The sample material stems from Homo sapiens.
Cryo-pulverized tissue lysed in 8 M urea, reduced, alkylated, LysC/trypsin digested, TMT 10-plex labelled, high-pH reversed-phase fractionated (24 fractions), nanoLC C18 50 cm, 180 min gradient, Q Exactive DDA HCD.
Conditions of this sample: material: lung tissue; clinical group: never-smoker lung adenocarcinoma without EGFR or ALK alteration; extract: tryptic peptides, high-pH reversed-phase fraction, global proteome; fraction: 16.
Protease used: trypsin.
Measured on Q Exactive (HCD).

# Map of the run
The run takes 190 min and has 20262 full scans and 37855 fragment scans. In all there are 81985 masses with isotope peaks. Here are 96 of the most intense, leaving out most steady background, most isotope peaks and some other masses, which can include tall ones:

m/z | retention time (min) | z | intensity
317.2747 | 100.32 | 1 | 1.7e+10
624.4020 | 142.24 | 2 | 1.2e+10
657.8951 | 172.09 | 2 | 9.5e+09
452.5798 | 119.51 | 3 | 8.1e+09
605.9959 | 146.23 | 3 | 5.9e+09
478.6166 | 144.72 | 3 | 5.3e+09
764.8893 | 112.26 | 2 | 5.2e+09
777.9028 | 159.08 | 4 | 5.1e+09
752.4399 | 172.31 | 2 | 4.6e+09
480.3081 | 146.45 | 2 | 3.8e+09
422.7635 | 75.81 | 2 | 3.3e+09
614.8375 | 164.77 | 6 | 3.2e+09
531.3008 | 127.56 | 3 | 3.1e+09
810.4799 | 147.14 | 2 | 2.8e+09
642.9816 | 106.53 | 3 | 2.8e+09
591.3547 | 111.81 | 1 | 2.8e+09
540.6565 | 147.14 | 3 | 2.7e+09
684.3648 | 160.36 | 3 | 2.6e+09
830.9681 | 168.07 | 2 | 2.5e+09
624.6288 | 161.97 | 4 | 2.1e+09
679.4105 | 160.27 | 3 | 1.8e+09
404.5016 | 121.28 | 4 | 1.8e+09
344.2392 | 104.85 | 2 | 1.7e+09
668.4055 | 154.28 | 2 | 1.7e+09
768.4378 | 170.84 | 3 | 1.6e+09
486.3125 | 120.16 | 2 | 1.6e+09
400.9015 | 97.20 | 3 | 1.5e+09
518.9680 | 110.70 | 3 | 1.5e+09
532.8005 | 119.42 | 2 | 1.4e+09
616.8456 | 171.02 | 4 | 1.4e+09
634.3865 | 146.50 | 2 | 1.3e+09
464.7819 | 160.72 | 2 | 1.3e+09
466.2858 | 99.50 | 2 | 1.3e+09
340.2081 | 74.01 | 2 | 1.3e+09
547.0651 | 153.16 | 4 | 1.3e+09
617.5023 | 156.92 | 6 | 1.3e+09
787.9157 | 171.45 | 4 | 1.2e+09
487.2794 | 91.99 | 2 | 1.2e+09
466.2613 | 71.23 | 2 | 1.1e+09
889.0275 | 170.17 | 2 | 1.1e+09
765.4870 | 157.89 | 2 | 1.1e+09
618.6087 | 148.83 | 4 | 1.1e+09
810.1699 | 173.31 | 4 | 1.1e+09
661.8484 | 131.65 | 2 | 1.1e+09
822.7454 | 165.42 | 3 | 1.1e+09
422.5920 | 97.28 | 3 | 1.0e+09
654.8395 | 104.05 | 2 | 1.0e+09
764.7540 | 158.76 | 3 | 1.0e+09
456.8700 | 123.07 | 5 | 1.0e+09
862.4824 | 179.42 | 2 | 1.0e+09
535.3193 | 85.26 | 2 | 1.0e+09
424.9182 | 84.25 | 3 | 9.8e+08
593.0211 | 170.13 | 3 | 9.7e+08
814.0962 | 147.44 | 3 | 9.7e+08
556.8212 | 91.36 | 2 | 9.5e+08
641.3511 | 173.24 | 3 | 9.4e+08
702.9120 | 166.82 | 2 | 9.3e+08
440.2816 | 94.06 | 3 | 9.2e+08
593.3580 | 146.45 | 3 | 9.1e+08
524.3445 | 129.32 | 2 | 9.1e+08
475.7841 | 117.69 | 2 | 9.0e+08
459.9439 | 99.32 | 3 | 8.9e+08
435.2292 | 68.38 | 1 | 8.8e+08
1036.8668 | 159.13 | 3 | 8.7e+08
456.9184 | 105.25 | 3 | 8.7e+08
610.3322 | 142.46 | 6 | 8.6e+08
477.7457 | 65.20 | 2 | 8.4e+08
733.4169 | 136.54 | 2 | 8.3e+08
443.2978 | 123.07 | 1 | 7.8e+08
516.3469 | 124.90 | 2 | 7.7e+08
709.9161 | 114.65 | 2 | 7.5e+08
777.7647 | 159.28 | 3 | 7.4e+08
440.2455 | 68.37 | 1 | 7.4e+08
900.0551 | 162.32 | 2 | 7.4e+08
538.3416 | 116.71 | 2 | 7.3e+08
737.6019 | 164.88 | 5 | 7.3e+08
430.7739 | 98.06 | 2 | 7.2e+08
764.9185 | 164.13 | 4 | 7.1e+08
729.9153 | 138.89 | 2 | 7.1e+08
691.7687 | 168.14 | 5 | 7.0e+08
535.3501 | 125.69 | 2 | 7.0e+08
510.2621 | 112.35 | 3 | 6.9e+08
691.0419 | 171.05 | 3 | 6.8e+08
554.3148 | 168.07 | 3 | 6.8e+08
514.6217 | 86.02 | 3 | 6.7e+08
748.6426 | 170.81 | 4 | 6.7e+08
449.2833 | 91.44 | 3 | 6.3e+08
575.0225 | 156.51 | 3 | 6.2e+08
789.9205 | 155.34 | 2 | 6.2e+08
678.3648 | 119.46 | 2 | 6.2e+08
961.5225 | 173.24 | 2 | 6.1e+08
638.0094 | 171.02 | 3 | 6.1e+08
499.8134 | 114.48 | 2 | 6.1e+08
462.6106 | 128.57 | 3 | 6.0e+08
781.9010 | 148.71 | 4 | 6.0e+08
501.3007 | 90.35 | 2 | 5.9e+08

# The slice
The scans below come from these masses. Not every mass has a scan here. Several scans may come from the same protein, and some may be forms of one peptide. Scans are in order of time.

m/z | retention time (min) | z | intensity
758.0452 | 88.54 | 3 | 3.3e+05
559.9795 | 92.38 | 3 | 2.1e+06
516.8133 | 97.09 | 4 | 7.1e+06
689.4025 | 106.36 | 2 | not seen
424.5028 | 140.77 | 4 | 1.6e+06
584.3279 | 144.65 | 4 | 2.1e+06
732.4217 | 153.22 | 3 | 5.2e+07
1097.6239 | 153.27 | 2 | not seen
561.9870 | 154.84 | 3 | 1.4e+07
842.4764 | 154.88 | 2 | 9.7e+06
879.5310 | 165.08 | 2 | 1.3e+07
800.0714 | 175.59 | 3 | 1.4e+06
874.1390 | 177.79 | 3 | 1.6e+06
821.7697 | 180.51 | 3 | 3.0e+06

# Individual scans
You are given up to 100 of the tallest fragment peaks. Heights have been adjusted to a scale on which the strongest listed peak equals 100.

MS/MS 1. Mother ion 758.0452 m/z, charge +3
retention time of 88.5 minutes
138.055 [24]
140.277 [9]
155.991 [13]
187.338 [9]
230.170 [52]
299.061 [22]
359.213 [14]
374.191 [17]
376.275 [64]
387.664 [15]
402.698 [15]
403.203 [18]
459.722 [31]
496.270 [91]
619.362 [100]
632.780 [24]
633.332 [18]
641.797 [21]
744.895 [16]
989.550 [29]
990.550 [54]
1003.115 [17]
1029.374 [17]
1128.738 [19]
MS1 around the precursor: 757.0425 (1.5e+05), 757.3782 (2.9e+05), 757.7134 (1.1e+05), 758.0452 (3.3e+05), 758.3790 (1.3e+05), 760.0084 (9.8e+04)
Shortlist:
1) [TMT6plex]-EHHNGNFTDPSSVNEK[TMT6plex] as its M+2 isotope [0.99]
Protein: Vacuole membrane protein 1 (VMP1, Q96GC9)
Explained peaks:
ion	m/z
y1 +K[TMT6plex]	376.275
y3 +NE	619.362
y7	989.550
b1 +[TMT6plex]-E	359.213
b2 +H	496.270
b3 +H	633.332
b4++ +N	374.191
b5++ +G	402.698
b6++ +N	459.722
b9-NH3++	632.780
tag ion	230.170
b5++ isotope	403.203
y7 isotope	990.550

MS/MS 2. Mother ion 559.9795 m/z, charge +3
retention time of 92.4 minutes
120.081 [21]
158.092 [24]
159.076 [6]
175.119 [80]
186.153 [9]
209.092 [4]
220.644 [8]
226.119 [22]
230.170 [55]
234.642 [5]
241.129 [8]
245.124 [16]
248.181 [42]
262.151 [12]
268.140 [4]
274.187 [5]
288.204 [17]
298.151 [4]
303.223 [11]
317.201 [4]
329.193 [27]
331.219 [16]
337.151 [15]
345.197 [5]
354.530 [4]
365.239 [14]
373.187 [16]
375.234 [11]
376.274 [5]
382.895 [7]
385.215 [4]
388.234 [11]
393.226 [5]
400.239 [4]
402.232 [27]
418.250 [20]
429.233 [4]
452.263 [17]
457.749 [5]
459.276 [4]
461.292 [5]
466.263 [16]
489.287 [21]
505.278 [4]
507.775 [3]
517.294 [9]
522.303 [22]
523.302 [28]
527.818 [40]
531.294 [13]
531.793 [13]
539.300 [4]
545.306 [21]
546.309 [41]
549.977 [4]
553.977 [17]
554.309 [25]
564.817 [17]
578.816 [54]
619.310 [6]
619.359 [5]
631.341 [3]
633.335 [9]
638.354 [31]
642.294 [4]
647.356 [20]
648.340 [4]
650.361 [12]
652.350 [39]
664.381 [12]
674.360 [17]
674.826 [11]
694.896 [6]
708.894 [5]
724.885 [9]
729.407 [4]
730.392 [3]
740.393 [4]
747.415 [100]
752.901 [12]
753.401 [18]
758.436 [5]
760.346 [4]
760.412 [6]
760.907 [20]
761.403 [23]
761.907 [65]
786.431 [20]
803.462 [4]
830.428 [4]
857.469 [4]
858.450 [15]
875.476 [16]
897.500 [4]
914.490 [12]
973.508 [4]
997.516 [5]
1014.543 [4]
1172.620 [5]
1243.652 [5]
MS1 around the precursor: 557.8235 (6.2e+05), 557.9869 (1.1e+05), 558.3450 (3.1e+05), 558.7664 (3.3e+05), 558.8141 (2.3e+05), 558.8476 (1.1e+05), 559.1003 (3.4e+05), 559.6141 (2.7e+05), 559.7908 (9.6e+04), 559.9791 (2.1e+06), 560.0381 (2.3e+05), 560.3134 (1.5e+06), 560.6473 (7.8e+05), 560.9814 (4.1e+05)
Shortlist:
1) [TMT6plex]-TSAGTRQPQFISR [0.99]
Protein: Vitronectin (VTN, P04004)
Explained peaks:
ion	m/z
y1 +R	175.119
y2 +S	262.151
y3 +I	375.234
y4 +F	522.303
y5 +Q	650.361
y6 +P	747.415
y7 +Q	875.476
y12++	674.360
b1 +[TMT6plex]-T	331.219
b2 +S	418.250
b3 +A	489.287
b4 +G	546.309
b5 +T	647.356
b6 +R	803.462
b6++	402.232
b7++ +Q	466.263
b9++ +PQ	578.816
b10++ +F	652.350
b11++ +I	708.894
y1-NH3	158.092
y2-NH3	245.124
y4-NH3	505.278
y5-NH3	633.335
y6-H2O	729.407
y6-NH3	730.392
y7-H2O	857.469
y7-NH3	858.450
y7-H2O++	429.233
y8-NH3	1014.543
y8-NH3++	507.775
y10-NH3	1172.620
y11-NH3	1243.652
b2-H2O	400.239
b6-NH3	786.431
b6-H2O++	393.226
b7-NH3	914.490
b7-NH3++	457.749
a1	303.223
a3	461.292
a5	619.359
precursor-H2O+++	553.977
precursor-NH3+++	554.309
internal SA	159.076
internal QP	226.119
internal PQF	373.187
Imm-F	120.081
tag ion	230.170

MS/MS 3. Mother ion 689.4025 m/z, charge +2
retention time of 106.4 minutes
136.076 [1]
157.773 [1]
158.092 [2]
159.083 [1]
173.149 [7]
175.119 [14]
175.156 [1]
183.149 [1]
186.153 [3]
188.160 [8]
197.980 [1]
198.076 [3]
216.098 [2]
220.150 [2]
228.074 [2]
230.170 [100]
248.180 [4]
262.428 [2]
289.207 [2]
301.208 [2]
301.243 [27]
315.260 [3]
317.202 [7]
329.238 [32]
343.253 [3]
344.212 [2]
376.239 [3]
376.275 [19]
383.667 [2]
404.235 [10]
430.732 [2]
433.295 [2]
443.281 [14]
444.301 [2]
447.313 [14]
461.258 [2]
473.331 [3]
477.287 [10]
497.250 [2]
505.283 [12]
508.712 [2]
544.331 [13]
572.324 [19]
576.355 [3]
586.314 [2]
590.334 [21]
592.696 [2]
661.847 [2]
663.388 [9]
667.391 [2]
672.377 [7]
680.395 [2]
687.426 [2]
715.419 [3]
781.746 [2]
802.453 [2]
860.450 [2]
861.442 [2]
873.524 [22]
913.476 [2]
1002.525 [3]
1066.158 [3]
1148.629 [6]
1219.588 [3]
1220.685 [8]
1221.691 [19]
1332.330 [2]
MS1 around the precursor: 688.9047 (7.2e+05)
Shortlist:
1) [TMT6plex]-SSTPLSEAK[TMT6plex] [0.99]
Protein: Microtubule-associated protein 1B (MAP1B, P46821)
Explained peaks:
ion	m/z
y1 +K[TMT6plex]	376.275
y2 +A	447.313
y3 +E	576.355
y4 +S	663.388
y6 +PL	873.524
b1 +[TMT6plex]-S	317.202
b2 +S	404.235
b3 +T	505.283
b5 +PL	715.419
b6 +S	802.453
b8 +EA	1002.525
b7-H2O	913.476
a1	289.207
a2	376.239
a3	477.287
a5	687.426
precursor-H2O++	680.395
tag ion	230.170

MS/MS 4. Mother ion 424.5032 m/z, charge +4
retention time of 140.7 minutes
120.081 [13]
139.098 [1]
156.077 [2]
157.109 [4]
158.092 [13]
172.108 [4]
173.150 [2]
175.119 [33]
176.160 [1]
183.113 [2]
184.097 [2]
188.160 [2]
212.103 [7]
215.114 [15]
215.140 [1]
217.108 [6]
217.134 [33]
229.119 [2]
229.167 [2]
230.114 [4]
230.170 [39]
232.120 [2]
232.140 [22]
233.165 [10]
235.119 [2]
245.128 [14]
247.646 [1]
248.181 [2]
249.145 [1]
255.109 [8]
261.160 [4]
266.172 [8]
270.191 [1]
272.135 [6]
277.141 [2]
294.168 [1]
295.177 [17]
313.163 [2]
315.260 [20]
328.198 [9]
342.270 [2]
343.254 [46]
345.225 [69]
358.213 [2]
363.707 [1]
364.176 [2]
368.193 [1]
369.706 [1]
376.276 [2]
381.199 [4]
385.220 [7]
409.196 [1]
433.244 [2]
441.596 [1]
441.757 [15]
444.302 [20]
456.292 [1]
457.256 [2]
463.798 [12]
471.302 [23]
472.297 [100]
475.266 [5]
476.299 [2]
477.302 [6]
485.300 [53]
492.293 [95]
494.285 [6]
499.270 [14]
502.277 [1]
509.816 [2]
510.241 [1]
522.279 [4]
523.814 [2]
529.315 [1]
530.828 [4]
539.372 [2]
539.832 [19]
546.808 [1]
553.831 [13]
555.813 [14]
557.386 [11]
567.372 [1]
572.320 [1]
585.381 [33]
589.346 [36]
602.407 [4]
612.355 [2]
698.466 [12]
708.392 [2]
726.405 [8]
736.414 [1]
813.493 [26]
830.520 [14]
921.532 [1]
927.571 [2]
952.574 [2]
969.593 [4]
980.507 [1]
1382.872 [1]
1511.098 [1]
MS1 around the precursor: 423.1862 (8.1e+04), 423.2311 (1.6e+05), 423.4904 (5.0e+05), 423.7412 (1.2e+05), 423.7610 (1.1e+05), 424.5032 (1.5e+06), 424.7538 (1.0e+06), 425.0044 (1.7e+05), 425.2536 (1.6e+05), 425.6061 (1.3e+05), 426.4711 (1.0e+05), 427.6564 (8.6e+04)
Shortlist:
1) [TMT6plex]-IEILDRHPFLGR [0.99]
Protein: Serine protease HTRA2, mitochondrial (HTRA2, O43464)
Explained peaks:
ion	m/z
y1 +R	175.119
y2 +G	232.140
y3 +L	345.225
y4 +F	492.293
y5 +P	589.346
y5++	295.177
y6 +H	726.405
y6++	363.707
y7++ +R	441.757
y8++ +D	499.270
y9++ +L	555.813
y10++ +I	612.355
b1 +[TMT6plex]-I	343.254
b2 +E	472.297
b3 +I	585.381
b4 +L	698.466
b5 +D	813.493
b6 +R	969.593
b6++	485.300
b7++ +H	553.831
y1-H2O	157.109
y1-NH3	158.092
y2-NH3	215.114
y3-NH3	328.198
y4-NH3	475.266
y5-NH3	572.320
y7-NH3++	433.244
y8-NH3	980.507
y9-H2O++	546.808
b3-H2O	567.372
b6-NH3	952.574
b6-H2O++	476.299
a1	315.260
a2	444.302
a3	557.386
internal PF-CO	217.134
internal LD	229.119
internal FL-CO	233.165
internal HP	235.119
internal PF	245.128
internal FL	261.160
internal RH-CO	266.172
internal DR	272.135
internal RH	294.168
internal PFL	358.213
internal LDR	385.220
internal DRH	409.196
internal LDRH	522.279
Imm-F	120.081
tag ion	230.170

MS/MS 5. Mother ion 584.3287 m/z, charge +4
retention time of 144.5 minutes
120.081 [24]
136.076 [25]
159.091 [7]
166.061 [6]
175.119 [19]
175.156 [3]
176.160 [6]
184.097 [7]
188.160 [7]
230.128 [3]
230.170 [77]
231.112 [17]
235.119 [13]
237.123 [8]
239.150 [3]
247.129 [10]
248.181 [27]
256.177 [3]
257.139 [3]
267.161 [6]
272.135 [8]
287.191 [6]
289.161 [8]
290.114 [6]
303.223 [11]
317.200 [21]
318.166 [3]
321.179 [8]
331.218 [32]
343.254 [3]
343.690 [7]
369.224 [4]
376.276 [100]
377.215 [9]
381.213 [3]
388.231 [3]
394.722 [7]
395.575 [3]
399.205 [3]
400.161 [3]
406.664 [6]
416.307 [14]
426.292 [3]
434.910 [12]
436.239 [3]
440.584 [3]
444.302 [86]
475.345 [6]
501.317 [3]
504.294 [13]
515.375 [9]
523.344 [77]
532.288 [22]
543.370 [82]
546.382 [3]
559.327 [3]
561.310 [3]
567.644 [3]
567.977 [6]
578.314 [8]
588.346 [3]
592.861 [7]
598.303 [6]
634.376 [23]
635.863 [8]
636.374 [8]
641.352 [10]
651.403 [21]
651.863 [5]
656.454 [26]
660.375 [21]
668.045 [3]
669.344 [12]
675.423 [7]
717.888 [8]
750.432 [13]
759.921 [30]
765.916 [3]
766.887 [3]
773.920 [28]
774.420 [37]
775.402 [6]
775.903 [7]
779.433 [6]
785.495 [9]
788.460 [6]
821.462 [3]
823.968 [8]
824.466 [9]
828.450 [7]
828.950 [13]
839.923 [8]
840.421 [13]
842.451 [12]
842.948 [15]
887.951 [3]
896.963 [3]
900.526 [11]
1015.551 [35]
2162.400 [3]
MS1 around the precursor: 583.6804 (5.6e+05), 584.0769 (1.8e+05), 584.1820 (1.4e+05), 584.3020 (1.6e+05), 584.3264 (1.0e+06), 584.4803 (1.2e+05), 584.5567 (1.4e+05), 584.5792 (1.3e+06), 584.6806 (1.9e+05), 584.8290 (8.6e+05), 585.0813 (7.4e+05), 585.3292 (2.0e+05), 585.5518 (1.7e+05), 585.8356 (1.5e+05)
Shortlist:
1) [TMT6plex]-TLVIEDDVRFEHQFK[TMT6plex] [0.99]
Protein: Procollagen galactosyltransferase 2 (COLGALT2, Q8IYK4)
Explained peaks:
ion	m/z
y1 +K[TMT6plex]	376.276
y2 +F	523.344
y3 +Q	651.403
y4 +H	788.460
y8++	660.375
y8+++	440.584
y9++ +D	717.888
y10++ +D	775.402
y11++ +E	839.923
b1 +[TMT6plex]-T	331.218
b2 +L	444.302
b3 +V	543.370
b4 +I	656.454
b5 +E	785.495
b6 +D	900.526
b7 +D	1015.551
b9++ +VR	635.863
b11++ +FE	773.920
b12++ +H	842.451
y3-NH3	634.376
y8-NH3++	651.863
y10-NH3++	766.887
y12-NH3++	887.951
b2-H2O	426.292
a1	303.223
a2	416.307
a3	515.375
internal VR	256.177
internal VRFE	532.288
Imm-F	120.081
tag ion	230.170
b11++ isotope	774.420
y10++ isotope	775.903
y11++ isotope	840.421
b12++ isotope	842.948

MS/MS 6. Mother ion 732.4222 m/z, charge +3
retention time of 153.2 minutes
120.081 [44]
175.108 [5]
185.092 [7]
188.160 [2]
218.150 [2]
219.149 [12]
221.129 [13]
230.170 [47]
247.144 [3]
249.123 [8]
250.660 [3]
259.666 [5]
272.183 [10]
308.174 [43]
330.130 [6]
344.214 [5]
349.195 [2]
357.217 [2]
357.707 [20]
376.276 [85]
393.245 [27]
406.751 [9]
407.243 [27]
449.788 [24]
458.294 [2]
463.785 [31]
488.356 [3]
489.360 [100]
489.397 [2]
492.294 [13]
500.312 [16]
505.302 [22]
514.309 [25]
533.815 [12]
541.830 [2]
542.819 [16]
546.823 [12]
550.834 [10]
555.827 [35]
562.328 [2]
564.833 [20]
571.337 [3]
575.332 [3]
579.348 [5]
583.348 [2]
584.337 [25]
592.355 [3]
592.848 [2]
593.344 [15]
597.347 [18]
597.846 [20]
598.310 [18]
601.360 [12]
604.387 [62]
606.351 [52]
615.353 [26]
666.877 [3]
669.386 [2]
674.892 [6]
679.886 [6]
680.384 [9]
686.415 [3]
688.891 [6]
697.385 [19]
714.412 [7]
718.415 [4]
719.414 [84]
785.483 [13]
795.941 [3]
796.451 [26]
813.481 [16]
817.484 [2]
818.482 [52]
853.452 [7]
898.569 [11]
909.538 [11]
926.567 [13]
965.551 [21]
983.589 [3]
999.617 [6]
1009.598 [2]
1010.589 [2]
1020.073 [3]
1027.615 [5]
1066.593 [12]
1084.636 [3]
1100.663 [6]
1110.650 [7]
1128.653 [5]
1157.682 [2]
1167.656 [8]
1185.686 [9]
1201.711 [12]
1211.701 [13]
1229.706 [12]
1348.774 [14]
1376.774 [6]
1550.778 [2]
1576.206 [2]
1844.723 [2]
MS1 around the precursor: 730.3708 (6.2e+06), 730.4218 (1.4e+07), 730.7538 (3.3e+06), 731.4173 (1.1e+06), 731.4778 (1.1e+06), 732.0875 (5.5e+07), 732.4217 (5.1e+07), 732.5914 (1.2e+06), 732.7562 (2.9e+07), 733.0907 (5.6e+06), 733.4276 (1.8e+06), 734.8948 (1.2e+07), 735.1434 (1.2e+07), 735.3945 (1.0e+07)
Shortlist:
1) [TMT6plex]-NRDVVLTTTFVDDIK[TMT6plex] as its M+1 isotope [0.99]
Protein: Complement component C9 (C9, P02748)
Explained peaks:
ion	m/z
y1 +K[TMT6plex]	376.276
y2 +I	489.360
y3 +D	604.387
y4 +D	719.414
y5 +V	818.482
y6 +F	965.551
y7 +T	1066.593
y8 +T	1167.656
b1 +[TMT6plex]-N	344.214
b2 +R	500.312
b2++	250.660
b3++ +D	308.174
b4 +V	714.412
b4++	357.707
b5 +V	813.481
b5++	407.243
b6 +L	926.567
b6++	463.785
b7 +T	1027.615
b7++	514.309
b8 +T	1128.653
b8++	564.833
b9 +T	1229.706
b10 +F	1376.774
b10++	688.891
b12++ +VD	795.941
b13++ +D	853.452
b3-NH3	598.310
b4-NH3	697.385
b4-NH3++	349.195
b5-NH3	796.451
b6-NH3	909.538
b7-H2O	1009.598
b7-NH3	1010.589
b7-H2O++	505.302
b8-H2O	1110.650
b8-H2O++	555.827
b9-H2O	1211.701
b9-H2O++	606.351
b10-H2O++	679.886
b10-NH3++	680.384
a4	686.415
a5	785.483
a6	898.569
a7	999.617
a8	1100.663
a9	1201.711
a10	1348.774
internal FV-CO	219.149
internal TF-CO	221.129
internal FV	247.144
internal TF	249.123
internal VDD	330.130
Imm-F	120.081
tag ion	230.170

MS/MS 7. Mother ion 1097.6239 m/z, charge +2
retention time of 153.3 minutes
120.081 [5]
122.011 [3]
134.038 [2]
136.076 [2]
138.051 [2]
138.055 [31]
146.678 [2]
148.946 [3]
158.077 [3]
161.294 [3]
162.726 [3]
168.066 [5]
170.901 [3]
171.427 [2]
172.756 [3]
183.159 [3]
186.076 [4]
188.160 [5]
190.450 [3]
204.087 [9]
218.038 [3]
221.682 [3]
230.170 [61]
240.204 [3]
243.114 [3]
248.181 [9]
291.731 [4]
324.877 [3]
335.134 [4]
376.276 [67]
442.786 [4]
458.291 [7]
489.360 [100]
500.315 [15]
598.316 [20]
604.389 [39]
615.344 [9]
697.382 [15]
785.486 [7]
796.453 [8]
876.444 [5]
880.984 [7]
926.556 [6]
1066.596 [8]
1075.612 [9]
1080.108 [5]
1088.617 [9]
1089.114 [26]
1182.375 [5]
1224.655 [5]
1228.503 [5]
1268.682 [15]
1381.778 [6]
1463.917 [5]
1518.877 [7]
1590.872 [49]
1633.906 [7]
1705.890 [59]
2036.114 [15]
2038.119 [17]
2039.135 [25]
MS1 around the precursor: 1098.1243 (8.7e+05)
Shortlist:
1) [TMT6plex]-NRDVVLTTTFVDDIK[TMT6plex] [0.99]
Protein: Complement component C9 (C9, P02748)
Explained peaks:
ion	m/z
y1 +K[TMT6plex]	376.276
y2 +I	489.360
y3 +D	604.389
y7	1066.596
y9 +TT	1268.682
y10 +L	1381.778
b2 +[TMT6plex]-NR	500.315
b3 +D	615.344
b6 +VVL	926.556
b12	1590.872
b13 +D	1705.890
b3-NH3	598.316
b4-NH3	697.382
b5-NH3	796.453
precursor-H2O++	1088.617
precursor-NH3++	1089.114
Imm-F	120.081
tag ion	230.170

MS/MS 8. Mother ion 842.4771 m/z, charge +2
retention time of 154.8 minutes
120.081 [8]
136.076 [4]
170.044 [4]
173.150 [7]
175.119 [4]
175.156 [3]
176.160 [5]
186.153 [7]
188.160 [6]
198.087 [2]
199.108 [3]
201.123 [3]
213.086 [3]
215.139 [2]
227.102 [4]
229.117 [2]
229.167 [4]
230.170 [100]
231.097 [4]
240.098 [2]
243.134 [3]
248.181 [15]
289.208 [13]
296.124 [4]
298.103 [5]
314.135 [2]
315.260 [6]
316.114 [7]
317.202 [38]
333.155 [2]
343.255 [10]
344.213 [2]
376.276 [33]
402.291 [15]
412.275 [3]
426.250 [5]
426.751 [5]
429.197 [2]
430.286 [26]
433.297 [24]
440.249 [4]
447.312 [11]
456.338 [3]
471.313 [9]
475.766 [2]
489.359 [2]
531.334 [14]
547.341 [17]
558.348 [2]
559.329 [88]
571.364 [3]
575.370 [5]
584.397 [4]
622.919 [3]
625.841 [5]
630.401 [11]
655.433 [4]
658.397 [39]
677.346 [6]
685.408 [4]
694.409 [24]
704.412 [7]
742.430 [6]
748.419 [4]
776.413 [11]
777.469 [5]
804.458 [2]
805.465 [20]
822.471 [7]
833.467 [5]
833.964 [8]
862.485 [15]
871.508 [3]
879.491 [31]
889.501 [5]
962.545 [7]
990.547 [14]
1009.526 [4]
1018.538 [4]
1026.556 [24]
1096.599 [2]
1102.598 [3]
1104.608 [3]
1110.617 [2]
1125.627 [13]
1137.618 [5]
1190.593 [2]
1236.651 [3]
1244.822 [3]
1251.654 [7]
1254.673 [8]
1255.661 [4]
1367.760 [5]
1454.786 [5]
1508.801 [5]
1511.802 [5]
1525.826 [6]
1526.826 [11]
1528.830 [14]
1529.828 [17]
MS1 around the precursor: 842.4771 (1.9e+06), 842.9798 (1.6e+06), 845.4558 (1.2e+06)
Shortlist:
1) [TMT6plex]-SIEVFGQFNGK[TMT6plex] [0.99]
Protein: Complement component C9 (C9, P02748)
Explained peaks:
ion	m/z
y1 +K[TMT6plex]	376.276
y2 +G	433.297
y3 +N	547.341
y4 +F	694.409
y5 +Q	822.471
y6 +G	879.491
y6++	440.249
y7 +F	1026.556
y8 +V	1125.627
y9 +E	1254.673
y10 +I	1367.760
b1 +[TMT6plex]-S	317.202
b2 +I	430.286
b3 +E	559.329
b4 +V	658.397
b5 +F	805.465
b6 +G	862.485
b7 +Q	990.547
b8 +F	1137.618
b9 +N	1251.654
y7-NH3	1009.526
y9-H2O	1236.651
b2-H2O	412.275
a1	289.208
a2	402.291
a3	531.334
a4	630.401
a5	777.469
a7	962.545
precursor-H2O++	833.467
precursor-NH3++	833.964
internal EV-CO	201.123
internal IE-CO	215.139
internal EV	229.117
internal IE	243.134
internal FGQ	333.155
Imm-F	120.081
tag ion	230.170

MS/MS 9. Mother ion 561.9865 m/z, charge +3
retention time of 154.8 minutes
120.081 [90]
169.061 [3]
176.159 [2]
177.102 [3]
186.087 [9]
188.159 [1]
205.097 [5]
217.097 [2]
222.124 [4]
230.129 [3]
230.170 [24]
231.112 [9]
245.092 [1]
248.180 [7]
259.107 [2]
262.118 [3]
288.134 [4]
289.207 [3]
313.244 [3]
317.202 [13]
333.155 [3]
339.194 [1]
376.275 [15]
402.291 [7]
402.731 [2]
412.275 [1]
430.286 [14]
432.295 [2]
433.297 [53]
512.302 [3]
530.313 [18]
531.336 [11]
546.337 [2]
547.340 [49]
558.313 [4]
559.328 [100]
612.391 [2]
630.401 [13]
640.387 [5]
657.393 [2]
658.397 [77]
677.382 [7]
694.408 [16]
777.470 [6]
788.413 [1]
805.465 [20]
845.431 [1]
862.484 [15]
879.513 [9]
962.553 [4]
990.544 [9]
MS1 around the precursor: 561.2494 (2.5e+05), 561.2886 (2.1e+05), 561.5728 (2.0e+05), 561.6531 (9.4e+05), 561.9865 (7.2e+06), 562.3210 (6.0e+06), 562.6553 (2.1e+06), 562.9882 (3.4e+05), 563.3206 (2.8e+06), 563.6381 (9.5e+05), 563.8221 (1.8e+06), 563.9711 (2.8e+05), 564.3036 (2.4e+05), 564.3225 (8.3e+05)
The same neutral mass as scan 8, in a different charge state and at about the same time. Shared peaks include scan 8's b4, b5, b6, b7, y1, y2, y3 and y4.
Shortlist:
1) [TMT6plex]-SIEVFGQFNGK[TMT6plex] [0.99]
Protein: Complement component C9 (C9, P02748)
Explained peaks:
ion	m/z
y1 +K[TMT6plex]	376.275
y2 +G	433.297
y3 +N	547.340
y4 +F	694.408
b1 +[TMT6plex]-S	317.202
b2 +I	430.286
b3 +E	559.328
b4 +V	658.397
b5 +F	805.465
b6 +G	862.484
b7 +Q	990.544
y3-NH3	530.313
y4-NH3	677.382
y4-NH3++	339.194
b2-H2O	412.275
b4-H2O	640.387
a1	289.207
a2	402.291
a3	531.336
a4	630.401
a5	777.470
a7	962.553
internal FG-CO	177.102
internal GQ	186.087
internal FG	205.097
internal FN	262.118
internal FGQ	333.155
Imm-F	120.081
tag ion	230.170

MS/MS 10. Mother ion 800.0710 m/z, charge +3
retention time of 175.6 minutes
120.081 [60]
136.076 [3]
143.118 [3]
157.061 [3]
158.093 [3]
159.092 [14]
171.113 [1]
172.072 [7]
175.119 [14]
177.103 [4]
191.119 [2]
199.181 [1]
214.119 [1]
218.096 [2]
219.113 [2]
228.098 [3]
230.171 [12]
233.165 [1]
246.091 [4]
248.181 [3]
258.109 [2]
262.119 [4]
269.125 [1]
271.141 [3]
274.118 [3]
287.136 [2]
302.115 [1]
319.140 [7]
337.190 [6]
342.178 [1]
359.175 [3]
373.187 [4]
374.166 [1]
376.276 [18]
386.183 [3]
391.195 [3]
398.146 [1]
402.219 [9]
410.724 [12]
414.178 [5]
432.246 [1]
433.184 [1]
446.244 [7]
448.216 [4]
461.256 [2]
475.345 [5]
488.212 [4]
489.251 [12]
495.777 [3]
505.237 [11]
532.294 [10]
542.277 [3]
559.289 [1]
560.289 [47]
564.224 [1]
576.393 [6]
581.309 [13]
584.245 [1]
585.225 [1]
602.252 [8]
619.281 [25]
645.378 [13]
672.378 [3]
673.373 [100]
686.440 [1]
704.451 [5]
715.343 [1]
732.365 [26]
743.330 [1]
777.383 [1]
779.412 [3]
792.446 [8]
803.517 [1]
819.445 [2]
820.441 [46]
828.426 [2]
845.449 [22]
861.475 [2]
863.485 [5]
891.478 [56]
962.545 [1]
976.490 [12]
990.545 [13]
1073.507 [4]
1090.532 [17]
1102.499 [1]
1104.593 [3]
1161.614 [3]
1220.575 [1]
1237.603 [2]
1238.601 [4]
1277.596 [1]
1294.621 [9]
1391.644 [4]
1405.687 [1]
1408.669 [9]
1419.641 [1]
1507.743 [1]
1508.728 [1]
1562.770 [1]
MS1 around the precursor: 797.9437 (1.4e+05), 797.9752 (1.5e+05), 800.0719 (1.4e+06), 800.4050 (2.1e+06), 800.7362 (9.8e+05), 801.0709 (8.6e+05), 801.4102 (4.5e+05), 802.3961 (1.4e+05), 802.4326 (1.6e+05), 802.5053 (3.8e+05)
Shortlist:
1) [TMT6plex]-GDSALFAVNGFNMLINGGSER [0.99]
Protein: Microtubule-associated protein 1B (MAP1B, P46821)
Explained peaks:
ion	m/z
y1 +R	175.119
y3 +SE	391.195
y4 +G	448.216
y5 +G	505.237
y6 +N	619.281
y7 +I	732.365
y8 +L	845.449
y9 +M	976.490
y10 +N	1090.532
y11 +F	1237.603
y12 +G	1294.621
y13 +N	1408.669
y14 +V	1507.743
b2 +[TMT6plex]-GD	402.219
b3 +S	489.251
b4 +A	560.289
b5 +L	673.373
b6 +F	820.441
b7 +A	891.478
b8 +V	990.545
b9 +N	1104.593
b10 +G	1161.614
y1-NH3	158.093
y2-NH3	287.136
y3-H2O	373.187
y3-NH3	374.166
y5-NH3	488.212
y6-NH3	602.252
y7-NH3	715.343
y8-NH3	828.426
y10-NH3	1073.507
y11-NH3	1220.575
y12-NH3	1277.596
y13-NH3	1391.644
b4-H2O	542.277
b12-NH3	1405.687
a3	461.256
a4	532.294
a5	645.378
a6	792.446
a7	863.485
internal AV-CO	143.118
internal AV	171.113
internal NG	172.072
internal FA-CO	191.119
internal VN	214.119
internal NM-CO	218.096
internal FA	219.113
internal NM	246.091
internal FN	262.119
internal VNG	271.141
internal NGF	319.140
internal AVNG	342.178
internal NML	359.175
internal NGFN	433.184
Imm-F	120.081
tag ion	230.171

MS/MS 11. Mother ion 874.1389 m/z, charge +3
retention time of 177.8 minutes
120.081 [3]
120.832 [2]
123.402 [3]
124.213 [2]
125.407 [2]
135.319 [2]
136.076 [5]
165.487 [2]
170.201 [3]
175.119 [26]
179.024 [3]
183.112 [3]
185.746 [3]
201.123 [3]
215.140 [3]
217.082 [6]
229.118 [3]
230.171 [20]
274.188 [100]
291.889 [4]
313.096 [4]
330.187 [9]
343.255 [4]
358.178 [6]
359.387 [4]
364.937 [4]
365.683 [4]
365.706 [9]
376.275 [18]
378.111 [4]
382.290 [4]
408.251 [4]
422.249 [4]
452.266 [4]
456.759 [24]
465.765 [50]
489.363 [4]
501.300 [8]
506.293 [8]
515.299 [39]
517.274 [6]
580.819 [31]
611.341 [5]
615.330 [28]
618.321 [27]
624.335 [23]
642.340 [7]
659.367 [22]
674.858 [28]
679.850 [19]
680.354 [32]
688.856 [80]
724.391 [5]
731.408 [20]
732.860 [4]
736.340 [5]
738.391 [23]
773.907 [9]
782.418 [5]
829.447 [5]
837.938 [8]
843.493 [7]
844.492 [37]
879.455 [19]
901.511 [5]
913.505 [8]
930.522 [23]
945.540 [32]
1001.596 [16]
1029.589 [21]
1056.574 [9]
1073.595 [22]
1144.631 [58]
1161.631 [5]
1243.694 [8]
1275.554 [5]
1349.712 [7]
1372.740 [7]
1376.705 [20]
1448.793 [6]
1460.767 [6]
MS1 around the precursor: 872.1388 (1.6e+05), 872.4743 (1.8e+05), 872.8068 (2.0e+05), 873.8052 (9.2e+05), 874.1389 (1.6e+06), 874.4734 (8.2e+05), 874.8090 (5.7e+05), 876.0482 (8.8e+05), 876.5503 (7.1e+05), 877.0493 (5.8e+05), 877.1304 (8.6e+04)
Shortlist:
1) [TMT6plex]-RTGDAISVMSEVAQTLLTQDVR as its M+1 isotope [0.99]
Protein: 1-acyl-sn-glycerol-3-phosphate acyltransferase alpha (AGPAT1, Q99943)
Explained peaks:
ion	m/z
y1 +R	175.119
y2 +V	274.188
y4 +QD	517.274
y5 +T	618.321
y6 +L	731.408
y7 +L	844.492
y8 +T	945.540
y9 +Q	1073.595
y10 +A	1144.631
y11 +V	1243.694
y12 +E	1372.740
b4	659.367
b4++	330.187
b5++ +A	365.706
b6 +I	843.493
b6++	422.249
b7 +S	930.522
b7++	465.765
b8 +V	1029.589
b8++	515.299
b9++ +M	580.819
b10++ +S	624.335
b11 +E	1376.705
b11++	688.856
b12++ +V	738.391
b13++ +A	773.907
b14++ +Q	837.938
y9-NH3	1056.574
b4-NH3	642.340
b7-H2O++	456.759
b8-H2O++	506.293
b10-H2O++	615.330
b11-H2O++	679.850
b15-H2O++	879.455
a8	1001.596
internal IS-H2O	183.112
internal IS	201.123
internal TL	215.140
internal SE	217.082
internal EV	229.118
tag ion	230.171
b11-H2O++ isotope	680.354

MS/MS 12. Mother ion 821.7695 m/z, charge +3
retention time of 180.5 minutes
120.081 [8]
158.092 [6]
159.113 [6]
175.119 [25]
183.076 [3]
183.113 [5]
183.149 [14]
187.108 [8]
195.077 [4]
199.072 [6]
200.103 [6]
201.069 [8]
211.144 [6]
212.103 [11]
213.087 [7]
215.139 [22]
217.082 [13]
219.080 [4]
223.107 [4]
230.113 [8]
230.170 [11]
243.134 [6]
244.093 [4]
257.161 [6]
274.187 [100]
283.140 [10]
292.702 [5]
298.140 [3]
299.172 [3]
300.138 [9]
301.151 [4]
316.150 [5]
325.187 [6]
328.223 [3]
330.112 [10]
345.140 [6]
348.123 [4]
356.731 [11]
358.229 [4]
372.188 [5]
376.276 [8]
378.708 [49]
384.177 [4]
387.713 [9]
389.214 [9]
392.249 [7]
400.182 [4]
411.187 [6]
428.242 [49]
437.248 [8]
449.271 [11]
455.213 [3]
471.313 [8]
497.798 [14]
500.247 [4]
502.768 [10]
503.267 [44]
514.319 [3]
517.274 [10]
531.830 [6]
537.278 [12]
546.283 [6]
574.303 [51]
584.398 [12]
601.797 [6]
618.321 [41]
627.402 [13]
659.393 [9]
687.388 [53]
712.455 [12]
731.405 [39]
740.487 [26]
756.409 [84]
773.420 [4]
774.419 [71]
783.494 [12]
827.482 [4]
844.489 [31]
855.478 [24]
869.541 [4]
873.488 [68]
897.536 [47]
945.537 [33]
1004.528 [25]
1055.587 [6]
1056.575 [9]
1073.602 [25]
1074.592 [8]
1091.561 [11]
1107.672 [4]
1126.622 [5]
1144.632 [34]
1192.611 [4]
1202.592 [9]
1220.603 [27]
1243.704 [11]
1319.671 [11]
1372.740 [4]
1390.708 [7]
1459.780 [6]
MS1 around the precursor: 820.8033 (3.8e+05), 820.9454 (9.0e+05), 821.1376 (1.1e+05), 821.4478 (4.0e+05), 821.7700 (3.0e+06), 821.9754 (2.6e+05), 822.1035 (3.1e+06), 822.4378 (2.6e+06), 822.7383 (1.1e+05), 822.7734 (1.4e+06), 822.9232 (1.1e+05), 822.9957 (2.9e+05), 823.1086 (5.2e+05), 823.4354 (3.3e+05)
Shortlist:
1) [TMT6plex]-TGDAISVMSEVAQTLLTQDVR [0.99]
Protein: 1-acyl-sn-glycerol-3-phosphate acyltransferase alpha (AGPAT1, Q99943)
Explained peaks:
ion	m/z
y1 +R	175.119
y2 +V	274.187
y3 +D	389.214
y4 +Q	517.274
y5 +T	618.321
y6 +L	731.405
y7 +L	844.489
y8 +T	945.537
y9 +Q	1073.602
y10 +A	1144.632
y11 +V	1243.704
y12 +E	1372.740
y13 +S	1459.780
b3 +[TMT6plex]-TGD	503.267
b4 +A	574.303
b5 +I	687.388
b6 +S	774.419
b7 +V	873.488
b8 +M	1004.528
b9 +S	1091.561
b10 +E	1220.603
b11 +V	1319.671
b12 +A	1390.708
y1-NH3	158.092
y2-NH3	257.161
y3-NH3	372.188
y4-NH3	500.247
y5-NH3++	301.151
y9-H2O	1055.587
y9-NH3	1056.575
y10-H2O	1126.622
b6-H2O	756.409
b7-H2O	855.478
b10-H2O	1202.592
a5	659.393
a10	1192.611
internal SV-CO	159.113
internal SV	187.108
internal SE-H2O	199.072
internal AQ	200.103
internal MS-H2O	201.069
internal QT-H2O	212.103
internal TL	215.139
internal SE	217.082
internal MS	219.080
internal QT	230.113
internal QD	244.093
internal SEV-H2O	298.140
internal VAQ	299.172
internal SEV	316.150
internal TLL	328.223
internal MSE-H2O	330.112
internal TQD	345.140
internal MSE	348.123
tag ion	230.170

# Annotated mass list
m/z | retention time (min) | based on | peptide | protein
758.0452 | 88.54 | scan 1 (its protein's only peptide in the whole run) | [TMT6plex]-EHHNGNFTDPSSVNEK[TMT6plex] as its M+2 isotope | VMP1 (rests on one peptide)
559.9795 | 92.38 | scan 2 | [TMT6plex]-TSAGTRQPQFISR | VTN
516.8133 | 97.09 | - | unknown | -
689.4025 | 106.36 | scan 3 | [TMT6plex]-SSTPLSEAK[TMT6plex] | MAP1B
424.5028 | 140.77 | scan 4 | [TMT6plex]-IEILDRHPFLGR | HTRA2
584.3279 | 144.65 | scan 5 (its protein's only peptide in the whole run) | [TMT6plex]-TLVIEDDVRFEHQFK[TMT6plex] | COLGALT2 (rests on one peptide)
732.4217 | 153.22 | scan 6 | [TMT6plex]-NRDVVLTTTFVDDIK[TMT6plex] as its M+1 isotope | C9
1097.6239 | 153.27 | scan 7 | [TMT6plex]-NRDVVLTTTFVDDIK[TMT6plex] | C9
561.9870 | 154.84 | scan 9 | [TMT6plex]-SIEVFGQFNGK[TMT6plex] | C9
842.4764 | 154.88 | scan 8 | [TMT6plex]-SIEVFGQFNGK[TMT6plex] | C9
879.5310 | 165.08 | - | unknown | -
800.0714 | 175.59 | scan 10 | [TMT6plex]-GDSALFAVNGFNMLINGGSER | MAP1B
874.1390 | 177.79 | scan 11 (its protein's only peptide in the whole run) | [TMT6plex]-RTGDAISVMSEVAQTLLTQDVR as its M+1 isotope | AGPAT1 (rests on one peptide)
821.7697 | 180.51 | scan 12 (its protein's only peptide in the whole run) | [TMT6plex]-TGDAISVMSEVAQTLLTQDVR | AGPAT1 (rests on one peptide)

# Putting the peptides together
- Scans 3 and 10: 2 peptides of Microtubule-associated protein 1B (MAP1B, P46821). These scans cover residues 270-290 and 742-750 of its 2468 residues.
- Scans 6, 7, 8 and 9: 2 peptides of Complement component C9 (C9, P02748). These scans cover residues 66-76 and 310-324 of its 559 residues.
- Scans 11 and 12: 2 peptides of 1-acyl-sn-glycerol-3-phosphate acyltransferase alpha (AGPAT1, Q99943). These scans cover residues 151-172 of its 283 residues.